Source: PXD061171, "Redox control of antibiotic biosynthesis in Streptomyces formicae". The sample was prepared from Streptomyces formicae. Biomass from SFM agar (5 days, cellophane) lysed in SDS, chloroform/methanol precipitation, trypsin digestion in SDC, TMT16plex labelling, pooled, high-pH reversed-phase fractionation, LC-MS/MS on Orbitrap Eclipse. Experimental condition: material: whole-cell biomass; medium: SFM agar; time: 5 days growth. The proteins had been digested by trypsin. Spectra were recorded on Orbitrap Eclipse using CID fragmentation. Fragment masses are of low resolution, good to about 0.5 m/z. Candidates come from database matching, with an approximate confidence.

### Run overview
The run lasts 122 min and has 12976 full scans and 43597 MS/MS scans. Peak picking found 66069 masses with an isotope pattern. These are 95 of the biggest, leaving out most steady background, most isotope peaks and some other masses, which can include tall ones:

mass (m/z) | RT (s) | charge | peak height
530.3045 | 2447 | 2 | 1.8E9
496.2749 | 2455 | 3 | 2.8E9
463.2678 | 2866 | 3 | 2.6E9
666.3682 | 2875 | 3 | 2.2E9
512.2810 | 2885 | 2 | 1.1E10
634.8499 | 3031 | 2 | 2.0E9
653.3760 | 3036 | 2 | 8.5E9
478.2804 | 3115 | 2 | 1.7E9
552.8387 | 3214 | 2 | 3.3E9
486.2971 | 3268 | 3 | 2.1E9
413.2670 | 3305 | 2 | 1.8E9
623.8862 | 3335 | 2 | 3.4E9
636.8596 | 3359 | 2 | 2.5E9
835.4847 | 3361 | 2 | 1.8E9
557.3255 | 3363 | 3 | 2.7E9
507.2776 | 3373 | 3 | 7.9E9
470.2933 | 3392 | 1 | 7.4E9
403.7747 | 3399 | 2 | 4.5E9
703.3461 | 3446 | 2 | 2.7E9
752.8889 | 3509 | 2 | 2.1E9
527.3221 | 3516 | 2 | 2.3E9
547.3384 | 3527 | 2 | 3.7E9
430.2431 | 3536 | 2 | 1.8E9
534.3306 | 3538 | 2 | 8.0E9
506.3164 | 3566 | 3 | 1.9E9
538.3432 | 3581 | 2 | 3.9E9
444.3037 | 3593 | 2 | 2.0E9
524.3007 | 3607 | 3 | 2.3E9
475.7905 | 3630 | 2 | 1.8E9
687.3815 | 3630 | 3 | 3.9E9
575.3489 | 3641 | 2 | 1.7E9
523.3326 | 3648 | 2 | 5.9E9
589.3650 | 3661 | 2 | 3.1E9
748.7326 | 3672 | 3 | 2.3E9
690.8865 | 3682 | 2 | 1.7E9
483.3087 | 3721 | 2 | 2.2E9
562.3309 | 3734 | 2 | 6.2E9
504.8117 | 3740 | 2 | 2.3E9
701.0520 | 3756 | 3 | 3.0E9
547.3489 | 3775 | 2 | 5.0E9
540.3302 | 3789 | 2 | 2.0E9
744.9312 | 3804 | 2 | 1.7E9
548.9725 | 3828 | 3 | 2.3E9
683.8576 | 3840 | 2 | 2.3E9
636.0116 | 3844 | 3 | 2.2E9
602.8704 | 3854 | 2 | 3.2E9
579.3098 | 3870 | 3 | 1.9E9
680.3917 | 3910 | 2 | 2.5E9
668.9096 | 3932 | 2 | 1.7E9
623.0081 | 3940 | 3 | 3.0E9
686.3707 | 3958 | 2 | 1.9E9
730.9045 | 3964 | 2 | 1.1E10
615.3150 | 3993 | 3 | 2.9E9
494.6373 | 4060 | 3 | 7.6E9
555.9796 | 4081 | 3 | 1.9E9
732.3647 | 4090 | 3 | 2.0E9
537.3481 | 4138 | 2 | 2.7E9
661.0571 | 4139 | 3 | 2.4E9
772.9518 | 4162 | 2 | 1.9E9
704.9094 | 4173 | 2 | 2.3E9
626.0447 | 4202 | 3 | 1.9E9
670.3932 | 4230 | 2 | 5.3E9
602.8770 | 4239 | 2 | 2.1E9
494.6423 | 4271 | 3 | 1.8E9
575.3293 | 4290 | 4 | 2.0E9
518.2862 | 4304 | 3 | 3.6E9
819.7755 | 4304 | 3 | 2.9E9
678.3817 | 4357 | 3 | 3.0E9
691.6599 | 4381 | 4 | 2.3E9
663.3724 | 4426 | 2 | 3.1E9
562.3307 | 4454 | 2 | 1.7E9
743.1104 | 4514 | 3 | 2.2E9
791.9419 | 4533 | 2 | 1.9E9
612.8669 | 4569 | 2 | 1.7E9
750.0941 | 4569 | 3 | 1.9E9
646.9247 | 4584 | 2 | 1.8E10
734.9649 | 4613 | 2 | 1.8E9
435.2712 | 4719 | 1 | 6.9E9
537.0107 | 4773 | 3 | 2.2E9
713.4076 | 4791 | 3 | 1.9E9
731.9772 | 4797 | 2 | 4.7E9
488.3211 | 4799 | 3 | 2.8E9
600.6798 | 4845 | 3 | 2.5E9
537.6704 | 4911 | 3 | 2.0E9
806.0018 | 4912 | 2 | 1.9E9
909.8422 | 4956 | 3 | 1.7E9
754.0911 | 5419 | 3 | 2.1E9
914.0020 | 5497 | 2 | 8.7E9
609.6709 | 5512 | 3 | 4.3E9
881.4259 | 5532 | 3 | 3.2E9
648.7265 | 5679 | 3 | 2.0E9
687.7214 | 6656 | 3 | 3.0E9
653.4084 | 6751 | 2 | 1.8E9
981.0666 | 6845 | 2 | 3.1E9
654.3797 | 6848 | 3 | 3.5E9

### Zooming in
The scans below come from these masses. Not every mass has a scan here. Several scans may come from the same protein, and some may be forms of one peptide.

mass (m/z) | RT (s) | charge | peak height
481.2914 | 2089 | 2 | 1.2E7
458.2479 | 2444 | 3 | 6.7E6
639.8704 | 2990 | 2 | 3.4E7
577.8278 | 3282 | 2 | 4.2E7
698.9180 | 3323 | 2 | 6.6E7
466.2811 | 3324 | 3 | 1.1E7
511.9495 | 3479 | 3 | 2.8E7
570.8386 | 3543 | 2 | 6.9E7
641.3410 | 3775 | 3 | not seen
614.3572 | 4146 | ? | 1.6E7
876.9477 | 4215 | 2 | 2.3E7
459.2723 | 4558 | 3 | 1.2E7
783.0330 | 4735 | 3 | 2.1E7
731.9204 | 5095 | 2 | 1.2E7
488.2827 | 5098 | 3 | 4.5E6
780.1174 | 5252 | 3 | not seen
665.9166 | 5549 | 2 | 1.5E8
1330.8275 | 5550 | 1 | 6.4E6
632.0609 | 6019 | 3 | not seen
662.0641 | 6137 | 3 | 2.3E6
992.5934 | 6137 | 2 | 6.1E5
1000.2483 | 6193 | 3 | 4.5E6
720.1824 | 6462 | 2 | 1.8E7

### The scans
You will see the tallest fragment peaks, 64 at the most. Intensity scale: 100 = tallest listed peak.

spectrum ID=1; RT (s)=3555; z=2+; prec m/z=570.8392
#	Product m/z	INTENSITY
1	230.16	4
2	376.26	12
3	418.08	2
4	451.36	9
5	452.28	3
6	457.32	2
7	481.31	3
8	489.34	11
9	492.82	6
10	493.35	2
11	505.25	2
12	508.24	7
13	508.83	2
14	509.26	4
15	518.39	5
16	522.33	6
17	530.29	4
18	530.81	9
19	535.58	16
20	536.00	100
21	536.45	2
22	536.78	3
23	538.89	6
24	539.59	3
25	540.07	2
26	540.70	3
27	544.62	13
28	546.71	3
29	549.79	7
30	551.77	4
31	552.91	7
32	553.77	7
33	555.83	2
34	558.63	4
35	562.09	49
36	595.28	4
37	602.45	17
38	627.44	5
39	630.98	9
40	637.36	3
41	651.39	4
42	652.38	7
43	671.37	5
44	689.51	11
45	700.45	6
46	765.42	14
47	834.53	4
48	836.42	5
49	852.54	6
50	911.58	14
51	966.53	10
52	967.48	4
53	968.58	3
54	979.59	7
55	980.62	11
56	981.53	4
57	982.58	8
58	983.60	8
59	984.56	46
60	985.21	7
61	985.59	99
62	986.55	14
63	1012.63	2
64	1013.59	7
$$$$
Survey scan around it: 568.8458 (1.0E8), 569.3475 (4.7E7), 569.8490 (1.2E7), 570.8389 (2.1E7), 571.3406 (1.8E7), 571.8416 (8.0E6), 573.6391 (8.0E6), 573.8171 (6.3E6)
Peak annotations: 452.28 -> y3 +YNR; 652.38 -> y5 +LS; 765.42 -> y6 +I; 376.26 -> b1 +[TMTpro]-A; 489.34 -> b2 +I; 602.45 -> b3 +L; 689.51 -> b4 +S; 852.54 -> b5 +Y; 966.53 -> b6 +N; 522.33 -> y4-17; 671.37 -> b4-18; 834.53 -> b5-18; 562.09 -> prec-18^2; 967.48 -> b6+i
Hits:
1. [TMTpro]-AILSYNR: 99%
Protein: Secreted protein (KY5_1957c, A0A291Q657)

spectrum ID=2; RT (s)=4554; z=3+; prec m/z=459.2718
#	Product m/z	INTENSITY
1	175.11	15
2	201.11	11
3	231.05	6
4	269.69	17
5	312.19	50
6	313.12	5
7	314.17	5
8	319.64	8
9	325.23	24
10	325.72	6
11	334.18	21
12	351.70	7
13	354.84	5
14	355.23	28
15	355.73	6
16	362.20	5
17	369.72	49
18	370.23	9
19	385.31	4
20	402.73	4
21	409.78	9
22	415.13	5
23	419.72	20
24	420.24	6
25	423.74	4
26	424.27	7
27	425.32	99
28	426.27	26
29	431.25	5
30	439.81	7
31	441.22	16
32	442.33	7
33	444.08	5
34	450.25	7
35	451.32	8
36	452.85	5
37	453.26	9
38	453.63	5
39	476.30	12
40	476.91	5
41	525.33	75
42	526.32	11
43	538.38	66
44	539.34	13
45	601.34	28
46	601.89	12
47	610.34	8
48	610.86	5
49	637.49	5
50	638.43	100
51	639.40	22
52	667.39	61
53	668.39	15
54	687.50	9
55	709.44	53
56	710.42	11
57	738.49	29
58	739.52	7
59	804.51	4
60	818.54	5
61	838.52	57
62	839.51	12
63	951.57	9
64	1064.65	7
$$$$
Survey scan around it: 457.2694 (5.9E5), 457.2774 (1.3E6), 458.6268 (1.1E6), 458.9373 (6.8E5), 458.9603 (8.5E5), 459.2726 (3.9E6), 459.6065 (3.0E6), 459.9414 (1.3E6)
Peak annotations: 175.11 -> y1 +R; 312.19 -> y2 +H; 425.32 -> y3 +I; 538.38 -> y4 +L; 269.69 -> y4^2; 667.39 -> y5 +E; 738.49 -> y6 +A; 369.72 -> y6^2; 362.20 -> b1 +[TMTpro]-G; 525.33 -> b2 +Y; 638.43 -> b3 +L; 709.44 -> b4 +A; 355.23 -> b4^2; 838.52 -> b5 +E; 419.72 -> b5^2; 951.57 -> b6 +L; 476.30 -> b6^2; 1064.65 -> b7 +I; 601.34 -> b8^2 +H; 325.23 -> y5-18^2; 610.34 -> a3; 334.18 -> y5^2 or a1; 453.26 -> prec-18^3; 526.32 -> b2+i; 539.34 -> y4+i; 639.40 -> b3+i; 668.39 -> y5+i; 710.42 -> b4+i; 739.52 -> y6+i; 839.51 -> b5+i
Hits:
1. [TMTpro]-GYLAELIHR: 99%
Protein: Putative cytochrome P450 hydroxylase (KY5_3296c, A0A291QA44)

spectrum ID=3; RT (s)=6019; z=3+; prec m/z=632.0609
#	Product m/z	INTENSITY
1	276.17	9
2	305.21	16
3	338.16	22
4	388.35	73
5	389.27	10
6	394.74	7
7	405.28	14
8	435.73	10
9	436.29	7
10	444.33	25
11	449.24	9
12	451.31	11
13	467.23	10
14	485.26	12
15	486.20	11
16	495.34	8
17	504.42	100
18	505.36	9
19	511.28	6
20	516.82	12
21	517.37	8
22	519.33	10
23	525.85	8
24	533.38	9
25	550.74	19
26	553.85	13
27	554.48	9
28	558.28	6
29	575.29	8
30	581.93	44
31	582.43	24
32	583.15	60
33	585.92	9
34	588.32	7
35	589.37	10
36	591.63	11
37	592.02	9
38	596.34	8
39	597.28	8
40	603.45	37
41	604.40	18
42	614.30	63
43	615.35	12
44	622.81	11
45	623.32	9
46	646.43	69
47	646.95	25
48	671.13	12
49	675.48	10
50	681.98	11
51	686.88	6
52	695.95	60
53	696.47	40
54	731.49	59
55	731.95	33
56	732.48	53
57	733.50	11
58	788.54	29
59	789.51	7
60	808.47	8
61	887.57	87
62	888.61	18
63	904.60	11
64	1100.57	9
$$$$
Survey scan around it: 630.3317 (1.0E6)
Peak annotations: -
Hits: not identified

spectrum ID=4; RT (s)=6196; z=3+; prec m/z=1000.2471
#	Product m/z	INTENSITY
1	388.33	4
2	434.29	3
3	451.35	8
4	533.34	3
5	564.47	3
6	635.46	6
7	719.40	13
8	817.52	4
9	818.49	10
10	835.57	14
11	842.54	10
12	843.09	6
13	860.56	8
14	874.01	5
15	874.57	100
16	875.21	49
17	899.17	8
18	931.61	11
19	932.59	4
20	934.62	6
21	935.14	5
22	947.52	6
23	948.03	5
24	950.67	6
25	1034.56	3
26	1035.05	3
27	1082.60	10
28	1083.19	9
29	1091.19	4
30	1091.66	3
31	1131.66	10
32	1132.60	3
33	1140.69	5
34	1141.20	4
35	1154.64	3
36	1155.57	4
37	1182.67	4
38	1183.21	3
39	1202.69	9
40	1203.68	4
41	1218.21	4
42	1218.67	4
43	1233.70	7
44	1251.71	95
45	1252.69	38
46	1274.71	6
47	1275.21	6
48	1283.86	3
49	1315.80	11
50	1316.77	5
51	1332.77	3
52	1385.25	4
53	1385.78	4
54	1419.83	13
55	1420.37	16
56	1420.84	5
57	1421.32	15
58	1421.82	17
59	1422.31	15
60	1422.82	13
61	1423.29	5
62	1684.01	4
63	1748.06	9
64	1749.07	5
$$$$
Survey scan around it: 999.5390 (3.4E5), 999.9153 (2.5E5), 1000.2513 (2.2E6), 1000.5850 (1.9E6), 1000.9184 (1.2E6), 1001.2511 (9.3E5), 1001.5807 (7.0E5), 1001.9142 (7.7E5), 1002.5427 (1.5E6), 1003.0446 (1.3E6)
Peak annotations: 451.35 -> y1 +K[TMTpro]; 564.47 -> y2 +L; 635.46 -> y3 +A; 835.57 -> y5 +AE; 950.67 -> y6 +D; 1154.64 -> y8 +GF; 1251.71 -> y9 +P; 1684.01 -> y10 +K[TMTpro]; 842.54 -> y10^2; 899.17 -> y11^2 +L; 934.62 -> y12^2 +A; 1034.56 -> y14^2 +AE; 1091.19 -> y15^2 +I; 1140.69 -> y16^2 +V; 533.34 -> b2 +[TMTpro]-EV; 719.40 -> b4 +AD; 818.49 -> b5 +V; 931.61 -> b6 +I; 1131.66 -> b8 +AE; 1202.69 -> b9 +A; 1315.80 -> b10 +L; 1748.06 -> b11 +K[TMTpro]; 874.57 -> b11^2; 1082.60 -> b15^2; 1182.67 -> b17^2 +AE; 1218.21 -> b18^2 +A; 817.52 -> y5-18; 1132.60 -> b8+i; 1203.68 -> b9+i; 1252.69 -> y9+i; 1316.77 -> b10+i; 1749.07 -> b11+i
Hits:
1. [TMTpro]-EVADVIAEALK[TMTpro]PGFDAEALK[TMTpro]: 99%
Protein: Serine hydroxymethyltransferase (glyA, A0A291QG22)

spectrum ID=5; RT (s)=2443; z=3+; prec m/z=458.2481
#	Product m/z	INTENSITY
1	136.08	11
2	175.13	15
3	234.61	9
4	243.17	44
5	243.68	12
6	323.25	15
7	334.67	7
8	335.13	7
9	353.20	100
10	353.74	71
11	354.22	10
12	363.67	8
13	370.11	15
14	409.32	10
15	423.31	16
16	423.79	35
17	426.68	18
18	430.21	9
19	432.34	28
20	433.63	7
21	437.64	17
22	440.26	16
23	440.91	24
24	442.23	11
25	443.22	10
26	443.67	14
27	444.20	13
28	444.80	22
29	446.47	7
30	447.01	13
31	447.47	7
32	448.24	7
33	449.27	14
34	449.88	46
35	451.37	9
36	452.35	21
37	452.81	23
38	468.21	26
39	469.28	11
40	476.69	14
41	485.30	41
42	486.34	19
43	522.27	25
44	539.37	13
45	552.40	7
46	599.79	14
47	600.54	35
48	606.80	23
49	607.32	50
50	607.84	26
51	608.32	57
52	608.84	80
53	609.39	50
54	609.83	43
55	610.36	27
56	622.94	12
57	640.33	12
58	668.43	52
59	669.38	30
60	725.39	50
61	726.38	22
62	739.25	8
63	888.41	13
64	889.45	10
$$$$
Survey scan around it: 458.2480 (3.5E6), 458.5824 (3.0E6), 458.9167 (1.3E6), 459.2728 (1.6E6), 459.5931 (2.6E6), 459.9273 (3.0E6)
Peak annotations: 175.13 -> y1 +R; 485.30 -> y4 +PGR; 243.17 -> y4^2; 353.20 -> y6^2 +GY; 468.21 -> b1 +[TMTpro]-Y; 539.37 -> b2 +A; 668.43 -> b3 +E; 334.67 -> b3^2; 725.39 -> b4 +G; 888.41 -> b5 +Y; 599.79 -> b8^2 +PGR; 440.26 -> a1; 640.33 -> a3; 452.35 -> prec-18^3; 136.08 -> Imm-Y; 669.38 -> b3+i; 726.38 -> b4+i
Hits:
1. [TMTpro]-YAEGYPGRR: 99%
Protein: Serine hydroxymethyltransferase (glyA, A0A291QG22)

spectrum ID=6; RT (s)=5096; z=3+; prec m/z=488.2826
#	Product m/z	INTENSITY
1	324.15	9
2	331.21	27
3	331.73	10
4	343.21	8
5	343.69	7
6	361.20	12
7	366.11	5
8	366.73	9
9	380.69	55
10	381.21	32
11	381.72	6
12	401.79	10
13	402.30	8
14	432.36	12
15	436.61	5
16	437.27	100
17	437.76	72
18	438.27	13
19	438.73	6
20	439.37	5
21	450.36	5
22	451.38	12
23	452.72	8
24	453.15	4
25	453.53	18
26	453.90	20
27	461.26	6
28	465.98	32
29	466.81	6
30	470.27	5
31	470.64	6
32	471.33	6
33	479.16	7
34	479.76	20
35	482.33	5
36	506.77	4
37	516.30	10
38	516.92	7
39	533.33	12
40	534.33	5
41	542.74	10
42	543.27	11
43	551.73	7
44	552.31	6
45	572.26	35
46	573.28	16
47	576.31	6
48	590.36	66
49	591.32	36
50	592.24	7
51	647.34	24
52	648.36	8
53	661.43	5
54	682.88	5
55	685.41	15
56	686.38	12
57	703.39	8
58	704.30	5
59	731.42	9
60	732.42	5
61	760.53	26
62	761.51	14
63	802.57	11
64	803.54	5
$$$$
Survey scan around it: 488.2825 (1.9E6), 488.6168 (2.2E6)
Peak annotations: 361.20 -> y2 +WR; 432.36 -> y3 +A; 533.33 -> y4 +T; 590.36 -> y5 +G; 703.39 -> y6 +L; 576.31 -> b3 +[TMTpro]-AAE; 647.34 -> b4 +A; 760.53 -> b5 +L; 380.69 -> b5^2; 437.27 -> b6^2 +L; 465.98 -> b7^2 +G; 343.21 -> y2-18 or y6-18^2; 516.30 -> y4-17 or b8^2; 534.33 -> y4+i; 648.36 -> b4+i; 704.30 -> y6+i; 761.51 -> b5+i
Hits:
1. [TMTpro]-AAEALLGTAWR: 99%
Protein: VWFA domain-containing protein (KY5_3484, A0A291QA48)

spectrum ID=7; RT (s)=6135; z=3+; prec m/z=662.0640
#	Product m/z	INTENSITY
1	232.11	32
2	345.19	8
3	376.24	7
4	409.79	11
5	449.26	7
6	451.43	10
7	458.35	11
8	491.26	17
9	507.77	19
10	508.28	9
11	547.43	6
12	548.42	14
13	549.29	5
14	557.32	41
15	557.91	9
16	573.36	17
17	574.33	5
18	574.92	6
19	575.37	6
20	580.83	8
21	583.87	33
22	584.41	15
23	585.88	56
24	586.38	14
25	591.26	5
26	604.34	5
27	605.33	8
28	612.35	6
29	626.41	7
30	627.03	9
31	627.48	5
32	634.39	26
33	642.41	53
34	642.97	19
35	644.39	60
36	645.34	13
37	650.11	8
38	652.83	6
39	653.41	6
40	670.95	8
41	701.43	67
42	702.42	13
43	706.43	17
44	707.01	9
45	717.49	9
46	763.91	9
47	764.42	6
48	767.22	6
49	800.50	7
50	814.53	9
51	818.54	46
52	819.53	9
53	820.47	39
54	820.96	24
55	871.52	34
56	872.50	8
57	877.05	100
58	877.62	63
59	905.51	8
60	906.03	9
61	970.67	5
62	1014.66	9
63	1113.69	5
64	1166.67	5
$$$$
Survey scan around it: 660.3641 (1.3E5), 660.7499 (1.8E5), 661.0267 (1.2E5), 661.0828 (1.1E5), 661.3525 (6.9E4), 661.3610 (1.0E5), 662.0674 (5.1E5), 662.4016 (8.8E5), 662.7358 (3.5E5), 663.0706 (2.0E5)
Peak annotations: 232.11 -> y2 +GR; 345.19 -> y3 +L; 458.35 -> y4 +L; 573.36 -> y5 +D; 644.39 -> y6 +A; 701.43 -> y7 +G; 814.53 -> y8 +L; 871.52 -> y9 +G; 970.67 -> y10 +V; 1166.67 -> y12 +PV; 583.87 -> y12^2; 634.39 -> y13^2 +T; 604.34 -> b3 +[TMTpro]-VAE; 717.49 -> b4 +L; 818.54 -> b5 +T; 409.79 -> b5^2; 1014.66 -> b7 +PV; 1113.69 -> b8 +V; 557.32 -> b8^2; 585.88 -> b9^2 +G; 642.41 -> b10^2 +L; 670.95 -> b11^2 +G; 706.43 -> b12^2 +A; 763.91 -> b13^2 +D; 820.47 -> b14^2 +L; 877.05 -> b15^2 +L; 906.03 -> b16^2 +G; 626.41 -> y6-18; 574.92 -> y12-18^2; 800.50 -> b5-18; 548.42 -> b8-18^2; 376.24 -> a1; 574.33 -> y5+i; 645.34 -> y6+i; 702.42 -> y7+i; 819.53 -> b5+i; 872.50 -> y9+i
Hits:
1. [TMTpro]-VAELTPVVGLGADLLGR: 99%
Protein: Putative ABC transporter ATP-binding protein (KY5_0780c, A0A291Q2R1)

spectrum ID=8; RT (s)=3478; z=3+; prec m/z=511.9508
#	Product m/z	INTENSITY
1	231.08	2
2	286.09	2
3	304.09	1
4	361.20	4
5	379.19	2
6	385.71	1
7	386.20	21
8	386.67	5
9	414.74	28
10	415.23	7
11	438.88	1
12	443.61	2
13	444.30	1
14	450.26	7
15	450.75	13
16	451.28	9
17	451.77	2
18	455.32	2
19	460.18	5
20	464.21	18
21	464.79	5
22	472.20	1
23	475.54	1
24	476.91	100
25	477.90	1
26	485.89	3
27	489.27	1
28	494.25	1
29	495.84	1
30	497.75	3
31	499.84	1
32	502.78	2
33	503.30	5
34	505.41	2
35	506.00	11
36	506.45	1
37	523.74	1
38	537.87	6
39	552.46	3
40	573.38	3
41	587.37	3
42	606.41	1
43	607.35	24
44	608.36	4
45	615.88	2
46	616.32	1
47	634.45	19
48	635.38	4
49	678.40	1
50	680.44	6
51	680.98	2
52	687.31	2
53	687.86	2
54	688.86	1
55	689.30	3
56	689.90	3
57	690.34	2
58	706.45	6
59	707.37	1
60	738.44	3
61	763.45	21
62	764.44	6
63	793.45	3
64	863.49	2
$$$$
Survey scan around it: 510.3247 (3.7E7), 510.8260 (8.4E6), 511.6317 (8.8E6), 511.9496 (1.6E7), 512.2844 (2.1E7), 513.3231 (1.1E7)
Peak annotations: 361.20 -> y3 +GER; 607.35 -> y5 +FV; 706.45 -> y6 +V; 763.45 -> y7 +G; 450.75 -> y8^2 +H; 634.45 -> b3 +[TMTpro]-SLE; 386.20 -> b4^2 +H; 414.74 -> b5^2 +G; 464.21 -> b6^2 +V; 537.87 -> b7^2 +F; 587.37 -> b8^2 +V; 615.88 -> b9^2 +G; 680.44 -> b10^2 +E; 506.00 -> prec-18^3; 608.36 -> y5+i; 635.38 -> b3+i; 707.37 -> y6+i; 764.44 -> y7+i
Hits:
1. [TMTpro]-SLEHGVFVGER: 99%
Protein: Amidohydrolase-related domain-containing protein (KY5_6835c, A0A291QK71)

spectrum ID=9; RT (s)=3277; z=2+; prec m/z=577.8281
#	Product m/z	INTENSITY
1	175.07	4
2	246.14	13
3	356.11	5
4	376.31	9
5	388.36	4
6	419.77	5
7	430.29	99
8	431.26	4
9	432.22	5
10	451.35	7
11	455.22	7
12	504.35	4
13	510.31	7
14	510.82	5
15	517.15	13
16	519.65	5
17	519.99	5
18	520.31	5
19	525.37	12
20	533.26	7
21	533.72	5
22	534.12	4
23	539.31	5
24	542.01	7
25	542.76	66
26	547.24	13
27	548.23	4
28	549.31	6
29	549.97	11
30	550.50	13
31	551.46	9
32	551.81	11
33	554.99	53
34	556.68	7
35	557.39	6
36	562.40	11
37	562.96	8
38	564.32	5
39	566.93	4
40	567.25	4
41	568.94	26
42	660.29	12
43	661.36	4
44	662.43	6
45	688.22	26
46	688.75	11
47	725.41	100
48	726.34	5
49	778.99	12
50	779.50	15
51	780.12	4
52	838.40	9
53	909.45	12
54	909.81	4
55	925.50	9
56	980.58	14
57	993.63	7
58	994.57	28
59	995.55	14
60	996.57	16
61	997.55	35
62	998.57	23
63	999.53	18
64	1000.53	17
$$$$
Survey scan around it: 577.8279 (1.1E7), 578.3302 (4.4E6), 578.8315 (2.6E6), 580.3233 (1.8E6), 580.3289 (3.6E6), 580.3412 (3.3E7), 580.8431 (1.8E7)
Peak annotations: 175.07 -> y1 +R; 246.14 -> y2 +A; 430.29 -> y4 +LA; 779.50 -> y7 +YAD; 376.31 -> b1 +[TMTpro]-A; 539.31 -> b2 +Y; 725.41 -> b4 +AD; 838.40 -> b5 +L; 909.45 -> b6 +A; 980.58 -> b7 +A; 568.94 -> prec-18^2; 431.26 -> y4+i; 726.34 -> b4+i
Hits:
1. [TMTpro]-AYADLAAR: 98%
Protein: Pyridoxine/pyridoxamine 5'-phosphate oxidase (pdxH, A0A291QA67)

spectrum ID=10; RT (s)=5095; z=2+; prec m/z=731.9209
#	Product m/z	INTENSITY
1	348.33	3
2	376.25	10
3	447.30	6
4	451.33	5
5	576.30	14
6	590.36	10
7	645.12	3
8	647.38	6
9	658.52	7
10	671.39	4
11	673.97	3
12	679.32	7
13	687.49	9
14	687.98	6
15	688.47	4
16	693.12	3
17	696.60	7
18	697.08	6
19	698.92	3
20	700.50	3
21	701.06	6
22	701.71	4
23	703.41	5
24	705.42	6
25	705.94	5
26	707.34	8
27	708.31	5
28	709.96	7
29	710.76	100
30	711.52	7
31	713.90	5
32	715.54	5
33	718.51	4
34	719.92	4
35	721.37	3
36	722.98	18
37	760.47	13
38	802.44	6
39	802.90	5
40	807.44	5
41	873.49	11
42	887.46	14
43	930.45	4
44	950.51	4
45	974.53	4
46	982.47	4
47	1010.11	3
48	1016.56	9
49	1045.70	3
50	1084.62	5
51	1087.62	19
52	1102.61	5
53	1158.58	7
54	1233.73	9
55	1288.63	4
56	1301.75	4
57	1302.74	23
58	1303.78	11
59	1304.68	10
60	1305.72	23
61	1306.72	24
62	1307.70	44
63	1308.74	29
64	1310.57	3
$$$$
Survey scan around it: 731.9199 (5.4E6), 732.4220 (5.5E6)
Same neutral mass as scan 6, at another charge and at about the same time. Shared peaks include that scan's b3, b4, b5, y5 and y6.
Peak annotations: 590.36 -> y5; 703.41 -> y6 +L; 887.46 -> y8 +AL; 1016.56 -> y9 +E; 1087.62 -> y10 +A; 376.25 -> b1 +[TMTpro]-A; 447.30 -> b2 +A; 576.30 -> b3 +E; 647.38 -> b4 +A; 760.47 -> b5 +L; 873.49 -> b6 +L; 930.45 -> b7 +G; 1102.61 -> b9 +TA; 1288.63 -> b10 +W; 1084.62 -> b9-18; 348.33 -> a1; 722.98 -> prec-18^2
Hits:
1. [TMTpro]-AAEALLGTAWR: 99%
Protein: VWFA domain-containing protein (KY5_3484, A0A291QA48)

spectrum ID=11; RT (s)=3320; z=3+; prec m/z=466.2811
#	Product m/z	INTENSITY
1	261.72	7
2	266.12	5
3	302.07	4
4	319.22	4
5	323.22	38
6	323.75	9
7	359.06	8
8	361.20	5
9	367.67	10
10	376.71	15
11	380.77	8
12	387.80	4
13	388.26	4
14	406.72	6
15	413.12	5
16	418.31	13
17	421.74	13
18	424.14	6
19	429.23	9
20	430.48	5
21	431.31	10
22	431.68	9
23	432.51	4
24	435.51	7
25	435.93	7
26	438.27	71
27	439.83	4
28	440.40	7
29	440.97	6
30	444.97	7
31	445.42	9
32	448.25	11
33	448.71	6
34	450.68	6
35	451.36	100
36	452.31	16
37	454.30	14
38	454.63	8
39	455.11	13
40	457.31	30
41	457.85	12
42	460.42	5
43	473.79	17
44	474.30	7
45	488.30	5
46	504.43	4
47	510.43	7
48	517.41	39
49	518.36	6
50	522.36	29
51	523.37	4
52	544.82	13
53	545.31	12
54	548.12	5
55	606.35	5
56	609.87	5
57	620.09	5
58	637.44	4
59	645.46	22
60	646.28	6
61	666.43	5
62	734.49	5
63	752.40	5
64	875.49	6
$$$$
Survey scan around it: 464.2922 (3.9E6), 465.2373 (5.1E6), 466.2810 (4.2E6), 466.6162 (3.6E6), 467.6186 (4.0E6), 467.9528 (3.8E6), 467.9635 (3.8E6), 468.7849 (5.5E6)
Peak annotations: 451.36 -> y1 +K[TMTpro]; 522.36 -> y2 +A; 637.44 -> y3 +D; 752.40 -> y4 +D; 376.71 -> y4^2; 440.97 -> y5^2 +Q; 418.31 -> b1 +[TMTpro]-L; 517.41 -> b2 +V; 645.46 -> b3 +Q; 323.22 -> b3^2; 380.77 -> b4^2 +D; 875.49 -> b5 +D; 438.27 -> b5^2; 473.79 -> b6^2 +A; 504.43 -> y2-18; 429.23 -> b5-18^2; 452.31 -> y1+i; 518.36 -> b2+i; 523.37 -> y2+i; 646.28 -> b3+i
Hits:
1. [TMTpro]-LVQDDAK[TMTpro]: 99%
Protein: Serine hydroxymethyltransferase (glyA, A0A291QG22)

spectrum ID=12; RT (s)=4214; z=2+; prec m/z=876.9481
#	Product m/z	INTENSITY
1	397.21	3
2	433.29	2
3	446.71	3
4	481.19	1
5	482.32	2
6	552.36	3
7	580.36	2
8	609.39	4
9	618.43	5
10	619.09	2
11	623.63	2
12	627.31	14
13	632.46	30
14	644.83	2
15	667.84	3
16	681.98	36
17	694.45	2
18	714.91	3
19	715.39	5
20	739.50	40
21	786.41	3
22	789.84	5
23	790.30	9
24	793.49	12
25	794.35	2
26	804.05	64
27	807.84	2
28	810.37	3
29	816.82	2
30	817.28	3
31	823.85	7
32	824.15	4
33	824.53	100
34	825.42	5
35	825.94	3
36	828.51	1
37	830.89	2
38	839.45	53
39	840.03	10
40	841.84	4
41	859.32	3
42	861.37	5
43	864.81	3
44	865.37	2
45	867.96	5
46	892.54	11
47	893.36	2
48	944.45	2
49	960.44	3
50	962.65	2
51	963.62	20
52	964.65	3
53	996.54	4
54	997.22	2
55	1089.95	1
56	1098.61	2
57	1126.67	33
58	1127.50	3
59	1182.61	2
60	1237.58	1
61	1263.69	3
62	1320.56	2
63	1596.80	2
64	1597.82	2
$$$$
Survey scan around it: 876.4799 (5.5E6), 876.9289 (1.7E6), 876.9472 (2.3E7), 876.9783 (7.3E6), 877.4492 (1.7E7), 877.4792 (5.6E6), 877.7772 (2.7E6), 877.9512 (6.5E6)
Peak annotations: 627.31 -> y6; 790.30 -> y7 +Y; 861.37 -> y8 +A; 960.44 -> y9 +V; 433.29 -> b1 +[TMTpro]-Q; 580.36 -> b2 +F; 694.45 -> b3 +N; 793.49 -> b4 +V; 892.54 -> b5 +V; 963.62 -> b6 +A; 1126.67 -> b7 +Y; 1263.69 -> b8 +H; 632.46 -> b8^2; 681.98 -> b9^2 +V; 739.50 -> b10^2 +D; 804.05 -> b11^2 +E; 839.45 -> b12^2 +A; 609.39 -> y6-18; 552.36 -> a2; 1098.61 -> a7; 867.96 -> prec-18^2; 794.35 -> b4+i; 893.36 -> b5+i; 964.65 -> b6+i; 1127.50 -> b7+i
Hits:
1. [TMTpro]-QFNVVAYHVDEAG: 99%
Protein: Serine hydroxymethyltransferase (glyA, A0A291QG22)

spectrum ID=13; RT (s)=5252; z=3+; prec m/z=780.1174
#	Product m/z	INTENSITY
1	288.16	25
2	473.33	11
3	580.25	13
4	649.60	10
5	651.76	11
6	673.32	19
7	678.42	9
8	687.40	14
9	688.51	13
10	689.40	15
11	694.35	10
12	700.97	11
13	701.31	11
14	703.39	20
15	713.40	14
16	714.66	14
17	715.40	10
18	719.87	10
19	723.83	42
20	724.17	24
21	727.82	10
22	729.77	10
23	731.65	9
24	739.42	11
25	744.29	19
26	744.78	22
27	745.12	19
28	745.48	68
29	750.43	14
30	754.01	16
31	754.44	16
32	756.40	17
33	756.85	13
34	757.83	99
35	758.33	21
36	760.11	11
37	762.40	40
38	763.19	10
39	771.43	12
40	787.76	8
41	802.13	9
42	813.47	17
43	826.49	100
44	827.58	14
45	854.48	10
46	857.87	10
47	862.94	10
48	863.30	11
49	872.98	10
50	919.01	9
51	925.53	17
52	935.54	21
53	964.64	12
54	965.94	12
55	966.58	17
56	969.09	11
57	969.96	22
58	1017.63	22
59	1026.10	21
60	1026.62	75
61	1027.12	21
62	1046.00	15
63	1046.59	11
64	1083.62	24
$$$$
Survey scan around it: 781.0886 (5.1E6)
Peak annotations: 288.16 -> y2 +LR; 964.64 -> y8; 854.48 -> y17^2; 756.40 -> b14^2; 919.01 -> b17^2 +LVL; 1026.10 -> b19^2 +VD; 1046.59 -> y9-17
Hits:
1. [TMTpro]-AVGVGVASGGTDVHLVLVDLR: 90%
Protein: Serine hydroxymethyltransferase (glyA, A0A291QG22)

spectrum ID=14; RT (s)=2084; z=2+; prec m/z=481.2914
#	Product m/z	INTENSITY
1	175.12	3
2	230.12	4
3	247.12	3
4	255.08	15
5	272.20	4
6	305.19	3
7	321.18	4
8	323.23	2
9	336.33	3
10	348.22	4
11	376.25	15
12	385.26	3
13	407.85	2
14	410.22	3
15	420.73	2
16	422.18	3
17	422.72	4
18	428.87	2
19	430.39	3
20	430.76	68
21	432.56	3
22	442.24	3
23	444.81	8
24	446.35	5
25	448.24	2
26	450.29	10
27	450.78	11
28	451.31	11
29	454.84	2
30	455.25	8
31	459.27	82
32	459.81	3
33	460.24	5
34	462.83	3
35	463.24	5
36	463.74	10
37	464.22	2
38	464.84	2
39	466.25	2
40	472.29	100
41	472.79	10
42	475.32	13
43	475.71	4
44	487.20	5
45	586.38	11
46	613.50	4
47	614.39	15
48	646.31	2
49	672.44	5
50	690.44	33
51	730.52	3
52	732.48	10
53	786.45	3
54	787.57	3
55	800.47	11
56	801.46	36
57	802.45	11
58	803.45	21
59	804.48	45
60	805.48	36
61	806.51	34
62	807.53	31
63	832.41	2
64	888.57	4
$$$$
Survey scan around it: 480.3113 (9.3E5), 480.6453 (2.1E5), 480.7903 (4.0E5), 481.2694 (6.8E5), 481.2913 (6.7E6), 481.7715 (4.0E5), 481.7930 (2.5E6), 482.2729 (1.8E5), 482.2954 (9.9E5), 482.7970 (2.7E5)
Peak annotations: 175.12 -> y1 +R; 272.20 -> y2 +P; 430.39 -> y4 +GT; 487.20 -> y5 +G; 586.38 -> y6 +V; 376.25 -> b1 +[TMTpro]-A; 475.32 -> b2 +V; 690.44 -> b5 +GGT; 255.08 -> y2-17; 672.44 -> b5-18; 348.22 -> a1; 472.29 -> prec-18^2
Hits:
1. [TMTpro]-AVGGTPR: 60%
Protein: Glutamate-1-semialdehyde 2,1-aminomutase (hemL, A0ABY3WGP3), if the peptide is right

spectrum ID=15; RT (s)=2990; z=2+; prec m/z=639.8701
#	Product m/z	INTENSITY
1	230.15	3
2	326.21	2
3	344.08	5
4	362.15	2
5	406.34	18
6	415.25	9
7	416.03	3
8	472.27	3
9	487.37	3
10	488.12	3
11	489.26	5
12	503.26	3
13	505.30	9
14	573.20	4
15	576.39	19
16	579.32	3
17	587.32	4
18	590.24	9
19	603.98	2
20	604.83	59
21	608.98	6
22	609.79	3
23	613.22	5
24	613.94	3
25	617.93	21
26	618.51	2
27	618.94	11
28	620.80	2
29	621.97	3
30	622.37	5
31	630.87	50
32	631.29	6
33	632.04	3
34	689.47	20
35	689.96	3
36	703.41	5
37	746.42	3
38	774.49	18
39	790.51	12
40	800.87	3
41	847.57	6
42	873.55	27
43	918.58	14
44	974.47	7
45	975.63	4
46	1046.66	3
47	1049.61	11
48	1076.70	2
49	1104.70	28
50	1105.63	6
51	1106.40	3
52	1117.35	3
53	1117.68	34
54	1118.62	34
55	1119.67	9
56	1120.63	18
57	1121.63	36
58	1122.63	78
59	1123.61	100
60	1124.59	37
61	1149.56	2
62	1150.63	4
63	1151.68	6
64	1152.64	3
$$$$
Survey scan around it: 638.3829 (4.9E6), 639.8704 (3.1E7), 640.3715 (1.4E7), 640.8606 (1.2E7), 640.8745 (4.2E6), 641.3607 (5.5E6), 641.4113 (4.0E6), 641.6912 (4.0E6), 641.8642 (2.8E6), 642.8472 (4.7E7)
Peak annotations: 489.26 -> y5; 590.24 -> y6 +T; 703.41 -> y7 +I; 774.49 -> y8 +A; 873.55 -> y9 +V; 406.34 -> b1 +[TMTpro]-T; 505.30 -> b2 +V; 576.39 -> b3 +A; 689.47 -> b4 +I; 790.51 -> b5 +T; 847.57 -> b6 +G; 918.58 -> b7 +A; 975.63 -> b8 +G; 1104.70 -> b9 +E; 344.08 -> y3-17; 415.25 -> y4-17; 472.27 -> y5-17; 573.20 -> y6-17; 487.37 -> b2-18; 630.87 -> prec-18^2; 1105.63 -> b9+i
Hits:
1. [TMTpro]-TVAITGAGER: 99%
Protein: 3-hydroxyisobutyryl-CoA hydrolase (KY5_7616, A0A291QMC7)

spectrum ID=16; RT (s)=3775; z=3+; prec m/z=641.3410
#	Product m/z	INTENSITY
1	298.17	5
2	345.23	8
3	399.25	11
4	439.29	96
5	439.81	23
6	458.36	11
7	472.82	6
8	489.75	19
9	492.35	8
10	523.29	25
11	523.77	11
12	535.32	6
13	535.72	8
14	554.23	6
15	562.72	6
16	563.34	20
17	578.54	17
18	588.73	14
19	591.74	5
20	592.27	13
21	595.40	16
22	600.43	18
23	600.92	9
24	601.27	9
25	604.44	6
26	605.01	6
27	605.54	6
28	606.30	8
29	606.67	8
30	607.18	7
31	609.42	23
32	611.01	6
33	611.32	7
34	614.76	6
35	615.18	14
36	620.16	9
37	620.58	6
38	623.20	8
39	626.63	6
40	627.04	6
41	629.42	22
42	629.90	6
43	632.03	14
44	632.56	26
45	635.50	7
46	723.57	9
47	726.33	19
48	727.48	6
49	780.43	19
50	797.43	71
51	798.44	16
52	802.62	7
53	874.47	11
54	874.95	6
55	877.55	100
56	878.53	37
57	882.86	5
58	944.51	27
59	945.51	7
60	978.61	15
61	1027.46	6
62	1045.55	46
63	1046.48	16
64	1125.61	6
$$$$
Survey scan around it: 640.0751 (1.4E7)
Peak annotations: 345.23 -> y3 +AVR; 458.36 -> y4 +L; 595.40 -> y5 +H; 723.57 -> y6 +Q; 877.55 -> y8 +PG; 439.29 -> y8^2; 978.61 -> y9 +T; 489.75 -> y9^2; 1125.61 -> y10 +F; 726.33 -> b3 +[TMTpro]-EEY; 797.43 -> b4 +A; 944.51 -> b5 +F; 1045.55 -> b6 +T; 600.43 -> b8^2 +PG; 874.47 -> b13^2; 1027.46 -> b6-18; 535.32 -> a2; 563.34 -> b2 or y10^2; 780.43 -> y7 or b11-18^2; 727.48 -> b3+i; 798.44 -> b4+i; 878.53 -> y8+i; 945.51 -> b5+i; 1046.48 -> b6+i
Hits:
1. [TMTpro]-EEYAFTPGQHLAVR: 99%
Protein: Phenylacetate-CoA oxygenase/reductase, PaaK subunit (KY5_4108c, A0A291QC90)

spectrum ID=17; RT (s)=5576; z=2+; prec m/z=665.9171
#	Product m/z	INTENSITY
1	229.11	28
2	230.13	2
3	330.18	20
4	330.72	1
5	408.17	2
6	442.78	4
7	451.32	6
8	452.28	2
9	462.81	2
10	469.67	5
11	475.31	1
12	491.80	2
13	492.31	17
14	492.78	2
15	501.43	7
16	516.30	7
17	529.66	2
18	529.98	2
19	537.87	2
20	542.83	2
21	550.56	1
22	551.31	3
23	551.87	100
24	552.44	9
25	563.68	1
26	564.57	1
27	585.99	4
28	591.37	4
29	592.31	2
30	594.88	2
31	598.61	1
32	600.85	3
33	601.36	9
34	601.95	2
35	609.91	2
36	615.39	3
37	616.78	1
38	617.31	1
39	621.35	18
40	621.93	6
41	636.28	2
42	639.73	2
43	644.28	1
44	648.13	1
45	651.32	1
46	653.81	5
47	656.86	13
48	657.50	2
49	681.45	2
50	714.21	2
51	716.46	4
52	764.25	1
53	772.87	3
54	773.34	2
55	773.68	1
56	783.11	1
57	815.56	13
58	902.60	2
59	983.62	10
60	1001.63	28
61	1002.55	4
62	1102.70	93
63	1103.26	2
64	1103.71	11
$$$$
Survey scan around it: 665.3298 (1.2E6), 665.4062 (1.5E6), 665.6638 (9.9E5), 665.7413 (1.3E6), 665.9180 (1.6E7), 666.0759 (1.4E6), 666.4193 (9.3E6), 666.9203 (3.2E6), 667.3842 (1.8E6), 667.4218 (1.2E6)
Peak annotations: 229.11 -> y2 +PL; 330.18 -> y3 +T; 516.30 -> y5 +SV; 615.39 -> y6 +V; 716.46 -> b5; 815.56 -> b6 +V; 902.60 -> b7 +S; 1001.63 -> b8 +V; 1102.70 -> b9 +T; 983.62 -> b8-18; 656.86 -> prec-18^2; 1002.55 -> b8+i
Hits:
1. [TMTpro]-AGLAVVSVTPL: 99%
Protein: O-methyltransferase, family 2 (KY5_6801, A0A291QJB7)

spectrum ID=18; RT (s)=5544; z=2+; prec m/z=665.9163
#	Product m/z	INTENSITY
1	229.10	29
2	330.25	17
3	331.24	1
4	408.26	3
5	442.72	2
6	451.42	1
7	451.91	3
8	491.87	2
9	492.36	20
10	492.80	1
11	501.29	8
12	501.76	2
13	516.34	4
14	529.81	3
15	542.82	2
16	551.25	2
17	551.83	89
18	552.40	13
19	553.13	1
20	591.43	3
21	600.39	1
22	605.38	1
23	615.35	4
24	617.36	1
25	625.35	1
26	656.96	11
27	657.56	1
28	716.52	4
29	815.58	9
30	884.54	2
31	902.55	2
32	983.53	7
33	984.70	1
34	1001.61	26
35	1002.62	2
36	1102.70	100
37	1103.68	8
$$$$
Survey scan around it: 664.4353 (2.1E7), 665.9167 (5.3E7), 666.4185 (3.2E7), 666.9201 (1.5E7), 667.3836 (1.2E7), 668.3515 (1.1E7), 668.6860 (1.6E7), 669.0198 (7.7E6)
The same precursor as scan 17. Shared peaks include that scan's b6, b7, b8, b9, y2, y3, y5 and y6.
Peak annotations: 229.10 -> y2 +PL; 330.25 -> y3 +T; 516.34 -> y5 +SV; 615.35 -> y6 +V; 716.52 -> b5; 815.58 -> b6 +V; 902.55 -> b7 +S; 1001.61 -> b8 +V; 1102.70 -> b9 +T; 884.54 -> b7-18; 983.53 -> b8-18; 656.96 -> prec-18^2; 984.70 -> b8-18+i; 1002.62 -> b8+i; 1103.68 -> b9+i
Hits:
1. [TMTpro]-AGLAVVSVTPL: 99%
Protein: O-methyltransferase, family 2 (KY5_6801, A0A291QJB7)

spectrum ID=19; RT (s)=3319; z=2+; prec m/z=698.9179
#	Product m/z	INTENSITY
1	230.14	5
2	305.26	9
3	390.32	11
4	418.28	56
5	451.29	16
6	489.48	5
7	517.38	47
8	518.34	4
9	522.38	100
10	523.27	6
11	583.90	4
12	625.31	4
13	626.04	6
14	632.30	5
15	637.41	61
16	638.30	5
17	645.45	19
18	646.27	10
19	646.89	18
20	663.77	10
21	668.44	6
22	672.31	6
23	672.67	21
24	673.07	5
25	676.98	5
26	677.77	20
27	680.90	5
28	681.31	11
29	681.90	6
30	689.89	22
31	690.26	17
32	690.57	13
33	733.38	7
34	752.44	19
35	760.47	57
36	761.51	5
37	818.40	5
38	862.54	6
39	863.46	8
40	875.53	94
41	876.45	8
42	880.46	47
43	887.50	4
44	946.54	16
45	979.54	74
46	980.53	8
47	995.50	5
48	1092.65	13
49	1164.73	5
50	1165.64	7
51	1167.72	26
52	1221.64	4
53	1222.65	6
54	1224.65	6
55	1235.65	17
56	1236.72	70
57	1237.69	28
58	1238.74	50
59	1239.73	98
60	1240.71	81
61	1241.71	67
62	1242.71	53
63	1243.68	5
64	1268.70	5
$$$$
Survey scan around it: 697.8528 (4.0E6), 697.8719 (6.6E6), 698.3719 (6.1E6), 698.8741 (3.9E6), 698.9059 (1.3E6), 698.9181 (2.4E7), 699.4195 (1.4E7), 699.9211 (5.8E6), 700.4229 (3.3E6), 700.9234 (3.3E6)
Same neutral mass as scan 11, at another charge and at about the same time. The peaks in common include that scan's b1, b2, b3, b5, y1, y2, y3 and y4.
Peak annotations: 451.29 -> y1 +K[TMTpro]; 522.38 -> y2 +A; 637.41 -> y3 +D; 752.44 -> y4 +D; 880.46 -> y5 +Q; 979.54 -> y6 +V; 418.28 -> b1 +[TMTpro]-L; 517.38 -> b2 +V; 645.45 -> b3 +Q; 760.47 -> b4 +D; 875.53 -> b5 +D; 946.54 -> b6 +A; 862.54 -> y5-18; 863.46 -> y5-17; 390.32 -> a1; 489.48 -> a2; 689.89 -> prec-18^2; 518.34 -> b2+i; 523.27 -> y2+i; 638.30 -> y3+i; 646.27 -> b3+i; 761.51 -> b4+i; 876.45 -> b5+i; 980.53 -> y6+i
Hits:
1. [TMTpro]-LVQDDAK[TMTpro]: 99%
Protein: Serine hydroxymethyltransferase (glyA, A0A291QG22)

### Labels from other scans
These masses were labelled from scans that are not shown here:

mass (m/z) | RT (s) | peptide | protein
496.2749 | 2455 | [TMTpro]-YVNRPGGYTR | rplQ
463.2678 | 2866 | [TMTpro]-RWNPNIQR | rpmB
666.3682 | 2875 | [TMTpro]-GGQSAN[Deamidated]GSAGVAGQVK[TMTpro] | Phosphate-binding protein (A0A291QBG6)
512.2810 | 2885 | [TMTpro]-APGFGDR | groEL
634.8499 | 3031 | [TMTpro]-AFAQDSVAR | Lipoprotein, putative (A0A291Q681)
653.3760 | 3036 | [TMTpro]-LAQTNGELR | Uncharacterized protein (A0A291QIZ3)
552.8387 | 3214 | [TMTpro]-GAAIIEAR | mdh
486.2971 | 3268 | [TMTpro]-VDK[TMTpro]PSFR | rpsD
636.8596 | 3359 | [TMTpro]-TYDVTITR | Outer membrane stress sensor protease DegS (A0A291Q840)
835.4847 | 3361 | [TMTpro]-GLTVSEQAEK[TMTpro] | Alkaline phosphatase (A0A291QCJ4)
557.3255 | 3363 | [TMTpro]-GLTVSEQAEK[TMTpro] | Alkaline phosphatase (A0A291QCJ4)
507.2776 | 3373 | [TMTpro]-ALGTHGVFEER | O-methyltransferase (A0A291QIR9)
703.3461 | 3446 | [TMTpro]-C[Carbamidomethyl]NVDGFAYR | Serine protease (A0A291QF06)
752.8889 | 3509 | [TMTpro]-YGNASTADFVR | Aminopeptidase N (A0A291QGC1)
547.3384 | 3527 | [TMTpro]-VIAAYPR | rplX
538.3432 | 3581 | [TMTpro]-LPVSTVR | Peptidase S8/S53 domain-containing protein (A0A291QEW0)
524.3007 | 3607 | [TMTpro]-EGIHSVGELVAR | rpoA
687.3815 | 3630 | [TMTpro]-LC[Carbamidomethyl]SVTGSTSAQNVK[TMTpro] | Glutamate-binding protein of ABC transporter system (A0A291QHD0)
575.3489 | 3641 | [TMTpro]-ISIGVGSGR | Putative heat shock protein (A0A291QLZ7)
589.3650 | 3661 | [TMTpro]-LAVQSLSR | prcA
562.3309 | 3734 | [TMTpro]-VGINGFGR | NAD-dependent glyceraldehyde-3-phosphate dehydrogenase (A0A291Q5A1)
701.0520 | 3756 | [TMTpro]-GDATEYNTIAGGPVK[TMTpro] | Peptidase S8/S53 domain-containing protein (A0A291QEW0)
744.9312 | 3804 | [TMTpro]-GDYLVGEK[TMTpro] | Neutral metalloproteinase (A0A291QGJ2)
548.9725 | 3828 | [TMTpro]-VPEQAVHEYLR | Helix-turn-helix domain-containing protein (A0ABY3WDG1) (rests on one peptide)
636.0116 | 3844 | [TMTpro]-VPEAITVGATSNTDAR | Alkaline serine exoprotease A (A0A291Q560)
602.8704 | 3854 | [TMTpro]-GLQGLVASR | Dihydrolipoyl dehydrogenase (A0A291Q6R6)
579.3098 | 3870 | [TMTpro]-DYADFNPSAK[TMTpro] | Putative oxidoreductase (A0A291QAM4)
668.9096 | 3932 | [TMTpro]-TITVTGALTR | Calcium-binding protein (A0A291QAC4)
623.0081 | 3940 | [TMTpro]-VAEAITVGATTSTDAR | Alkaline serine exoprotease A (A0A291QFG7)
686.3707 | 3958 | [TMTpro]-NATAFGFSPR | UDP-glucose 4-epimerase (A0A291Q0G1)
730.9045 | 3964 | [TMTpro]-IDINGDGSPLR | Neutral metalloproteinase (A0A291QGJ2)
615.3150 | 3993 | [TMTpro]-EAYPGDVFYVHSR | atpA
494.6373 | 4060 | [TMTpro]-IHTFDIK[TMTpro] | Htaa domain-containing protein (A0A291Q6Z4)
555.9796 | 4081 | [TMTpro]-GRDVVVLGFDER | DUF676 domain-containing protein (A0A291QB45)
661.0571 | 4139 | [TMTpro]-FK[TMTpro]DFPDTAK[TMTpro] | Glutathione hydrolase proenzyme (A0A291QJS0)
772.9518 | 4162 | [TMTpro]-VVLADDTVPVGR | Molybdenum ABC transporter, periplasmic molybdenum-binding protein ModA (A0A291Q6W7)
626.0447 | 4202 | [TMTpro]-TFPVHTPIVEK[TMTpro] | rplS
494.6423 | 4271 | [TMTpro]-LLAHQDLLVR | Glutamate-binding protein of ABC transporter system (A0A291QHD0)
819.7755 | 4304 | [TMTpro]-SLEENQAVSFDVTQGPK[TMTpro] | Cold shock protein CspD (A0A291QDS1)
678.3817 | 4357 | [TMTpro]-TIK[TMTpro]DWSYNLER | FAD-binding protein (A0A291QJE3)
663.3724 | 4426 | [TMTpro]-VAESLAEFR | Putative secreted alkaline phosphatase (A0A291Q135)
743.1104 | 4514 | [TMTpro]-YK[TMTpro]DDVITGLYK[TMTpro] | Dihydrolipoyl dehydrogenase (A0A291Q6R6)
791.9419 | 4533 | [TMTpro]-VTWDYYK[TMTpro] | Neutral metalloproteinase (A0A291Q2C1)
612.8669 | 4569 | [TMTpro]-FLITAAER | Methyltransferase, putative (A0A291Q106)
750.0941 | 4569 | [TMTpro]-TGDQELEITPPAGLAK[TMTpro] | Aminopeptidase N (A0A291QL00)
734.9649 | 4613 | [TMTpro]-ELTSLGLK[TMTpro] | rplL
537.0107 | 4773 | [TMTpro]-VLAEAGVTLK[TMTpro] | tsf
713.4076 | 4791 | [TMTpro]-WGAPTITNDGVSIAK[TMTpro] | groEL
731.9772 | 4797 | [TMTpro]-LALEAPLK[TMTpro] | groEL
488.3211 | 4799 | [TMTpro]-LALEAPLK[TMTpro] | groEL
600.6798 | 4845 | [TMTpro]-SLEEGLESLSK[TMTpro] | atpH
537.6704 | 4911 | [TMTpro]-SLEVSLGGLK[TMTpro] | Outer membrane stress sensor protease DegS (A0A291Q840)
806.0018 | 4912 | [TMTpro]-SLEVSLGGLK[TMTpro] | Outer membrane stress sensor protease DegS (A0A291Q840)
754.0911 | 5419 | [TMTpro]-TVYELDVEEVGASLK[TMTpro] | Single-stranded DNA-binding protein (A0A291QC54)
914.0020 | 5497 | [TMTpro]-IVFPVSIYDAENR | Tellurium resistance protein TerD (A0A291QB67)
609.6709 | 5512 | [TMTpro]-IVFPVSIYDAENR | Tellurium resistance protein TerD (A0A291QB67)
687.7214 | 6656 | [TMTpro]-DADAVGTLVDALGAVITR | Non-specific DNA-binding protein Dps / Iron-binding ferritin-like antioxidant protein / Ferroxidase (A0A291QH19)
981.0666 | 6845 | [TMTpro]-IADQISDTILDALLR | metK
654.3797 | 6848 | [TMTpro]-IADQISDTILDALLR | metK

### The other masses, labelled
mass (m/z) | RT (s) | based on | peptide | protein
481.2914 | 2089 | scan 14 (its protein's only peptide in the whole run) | [TMTpro]-AVGGTPR (uncertain) | hemL, if the peptide is right (rests on one peptide)
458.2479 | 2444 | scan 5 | [TMTpro]-YAEGYPGRR | glyA
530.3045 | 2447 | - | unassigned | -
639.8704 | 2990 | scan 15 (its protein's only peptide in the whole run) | [TMTpro]-TVAITGAGER | 3-hydroxyisobutyryl-CoA hydrolase (A0A291QMC7) (rests on one peptide)
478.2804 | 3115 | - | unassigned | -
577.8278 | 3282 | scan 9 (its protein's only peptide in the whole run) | [TMTpro]-AYADLAAR | pdxH (rests on one peptide)
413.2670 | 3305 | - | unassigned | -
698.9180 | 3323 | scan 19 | [TMTpro]-LVQDDAK[TMTpro] | glyA
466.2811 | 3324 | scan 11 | [TMTpro]-LVQDDAK[TMTpro] | glyA
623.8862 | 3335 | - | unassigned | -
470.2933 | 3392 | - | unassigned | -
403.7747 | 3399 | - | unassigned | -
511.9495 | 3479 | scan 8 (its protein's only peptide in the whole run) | [TMTpro]-SLEHGVFVGER | Amidohydrolase-related domain-containing protein (A0A291QK71) (rests on one peptide)
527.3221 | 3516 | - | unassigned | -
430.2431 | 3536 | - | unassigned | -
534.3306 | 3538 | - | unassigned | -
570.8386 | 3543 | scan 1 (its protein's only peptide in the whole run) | [TMTpro]-AILSYNR | Secreted protein (A0A291Q657) (rests on one peptide)
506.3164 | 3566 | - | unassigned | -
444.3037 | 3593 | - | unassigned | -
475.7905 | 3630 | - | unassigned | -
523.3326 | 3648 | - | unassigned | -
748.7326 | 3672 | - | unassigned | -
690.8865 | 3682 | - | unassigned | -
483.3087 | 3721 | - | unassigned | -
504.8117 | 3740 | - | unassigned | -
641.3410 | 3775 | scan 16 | [TMTpro]-EEYAFTPGQHLAVR | Phenylacetate-CoA oxygenase/reductase, PaaK subunit (A0A291QC90)
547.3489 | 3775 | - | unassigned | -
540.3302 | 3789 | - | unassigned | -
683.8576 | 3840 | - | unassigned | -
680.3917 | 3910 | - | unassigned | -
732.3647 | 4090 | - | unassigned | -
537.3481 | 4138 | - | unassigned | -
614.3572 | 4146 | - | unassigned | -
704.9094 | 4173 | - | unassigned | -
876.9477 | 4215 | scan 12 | [TMTpro]-QFNVVAYHVDEAG | glyA
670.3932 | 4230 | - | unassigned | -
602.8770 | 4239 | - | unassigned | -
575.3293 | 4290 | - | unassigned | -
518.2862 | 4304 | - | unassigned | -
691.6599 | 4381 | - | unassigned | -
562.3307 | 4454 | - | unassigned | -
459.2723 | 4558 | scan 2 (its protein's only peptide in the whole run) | [TMTpro]-GYLAELIHR | Putative cytochrome P450 hydroxylase (A0A291QA44) (rests on one peptide)
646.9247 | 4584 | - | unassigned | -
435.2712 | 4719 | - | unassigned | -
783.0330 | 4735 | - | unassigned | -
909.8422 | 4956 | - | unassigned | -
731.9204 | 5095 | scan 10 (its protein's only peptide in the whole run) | [TMTpro]-AAEALLGTAWR | VWFA domain-containing protein (A0A291QA48) (rests on one peptide)
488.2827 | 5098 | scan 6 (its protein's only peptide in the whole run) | [TMTpro]-AAEALLGTAWR | VWFA domain-containing protein (A0A291QA48) (rests on one peptide)
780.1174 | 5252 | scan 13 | [TMTpro]-AVGVGVASGGTDVHLVLVDLR | glyA
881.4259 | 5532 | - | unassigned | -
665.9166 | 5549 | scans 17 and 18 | [TMTpro]-AGLAVVSVTPL | O-methyltransferase, family 2 (A0A291QJB7)
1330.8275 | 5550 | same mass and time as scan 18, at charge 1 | [TMTpro]-AGLAVVSVTPL | O-methyltransferase, family 2 (A0A291QJB7)
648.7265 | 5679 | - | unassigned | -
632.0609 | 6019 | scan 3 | unassigned | -
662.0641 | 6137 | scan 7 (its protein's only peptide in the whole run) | [TMTpro]-VAELTPVVGLGADLLGR | Putative ABC transporter ATP-binding protein (A0A291Q2R1) (rests on one peptide)
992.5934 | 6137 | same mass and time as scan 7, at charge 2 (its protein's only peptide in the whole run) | [TMTpro]-VAELTPVVGLGADLLGR | Putative ABC transporter ATP-binding protein (A0A291Q2R1) (rests on one peptide)
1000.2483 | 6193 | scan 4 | [TMTpro]-EVADVIAEALK[TMTpro]PGFDAEALK[TMTpro] | glyA
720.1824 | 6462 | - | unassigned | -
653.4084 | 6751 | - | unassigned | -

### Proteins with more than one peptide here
- Scans 4, 5, 11, 12, 13 and 19: 5 peptides of Serine hydroxymethyltransferase (glyA, A0A291QG22). These scans cover residues 55-63, 139-151, 300-327 and 384-403 of its 420 residues.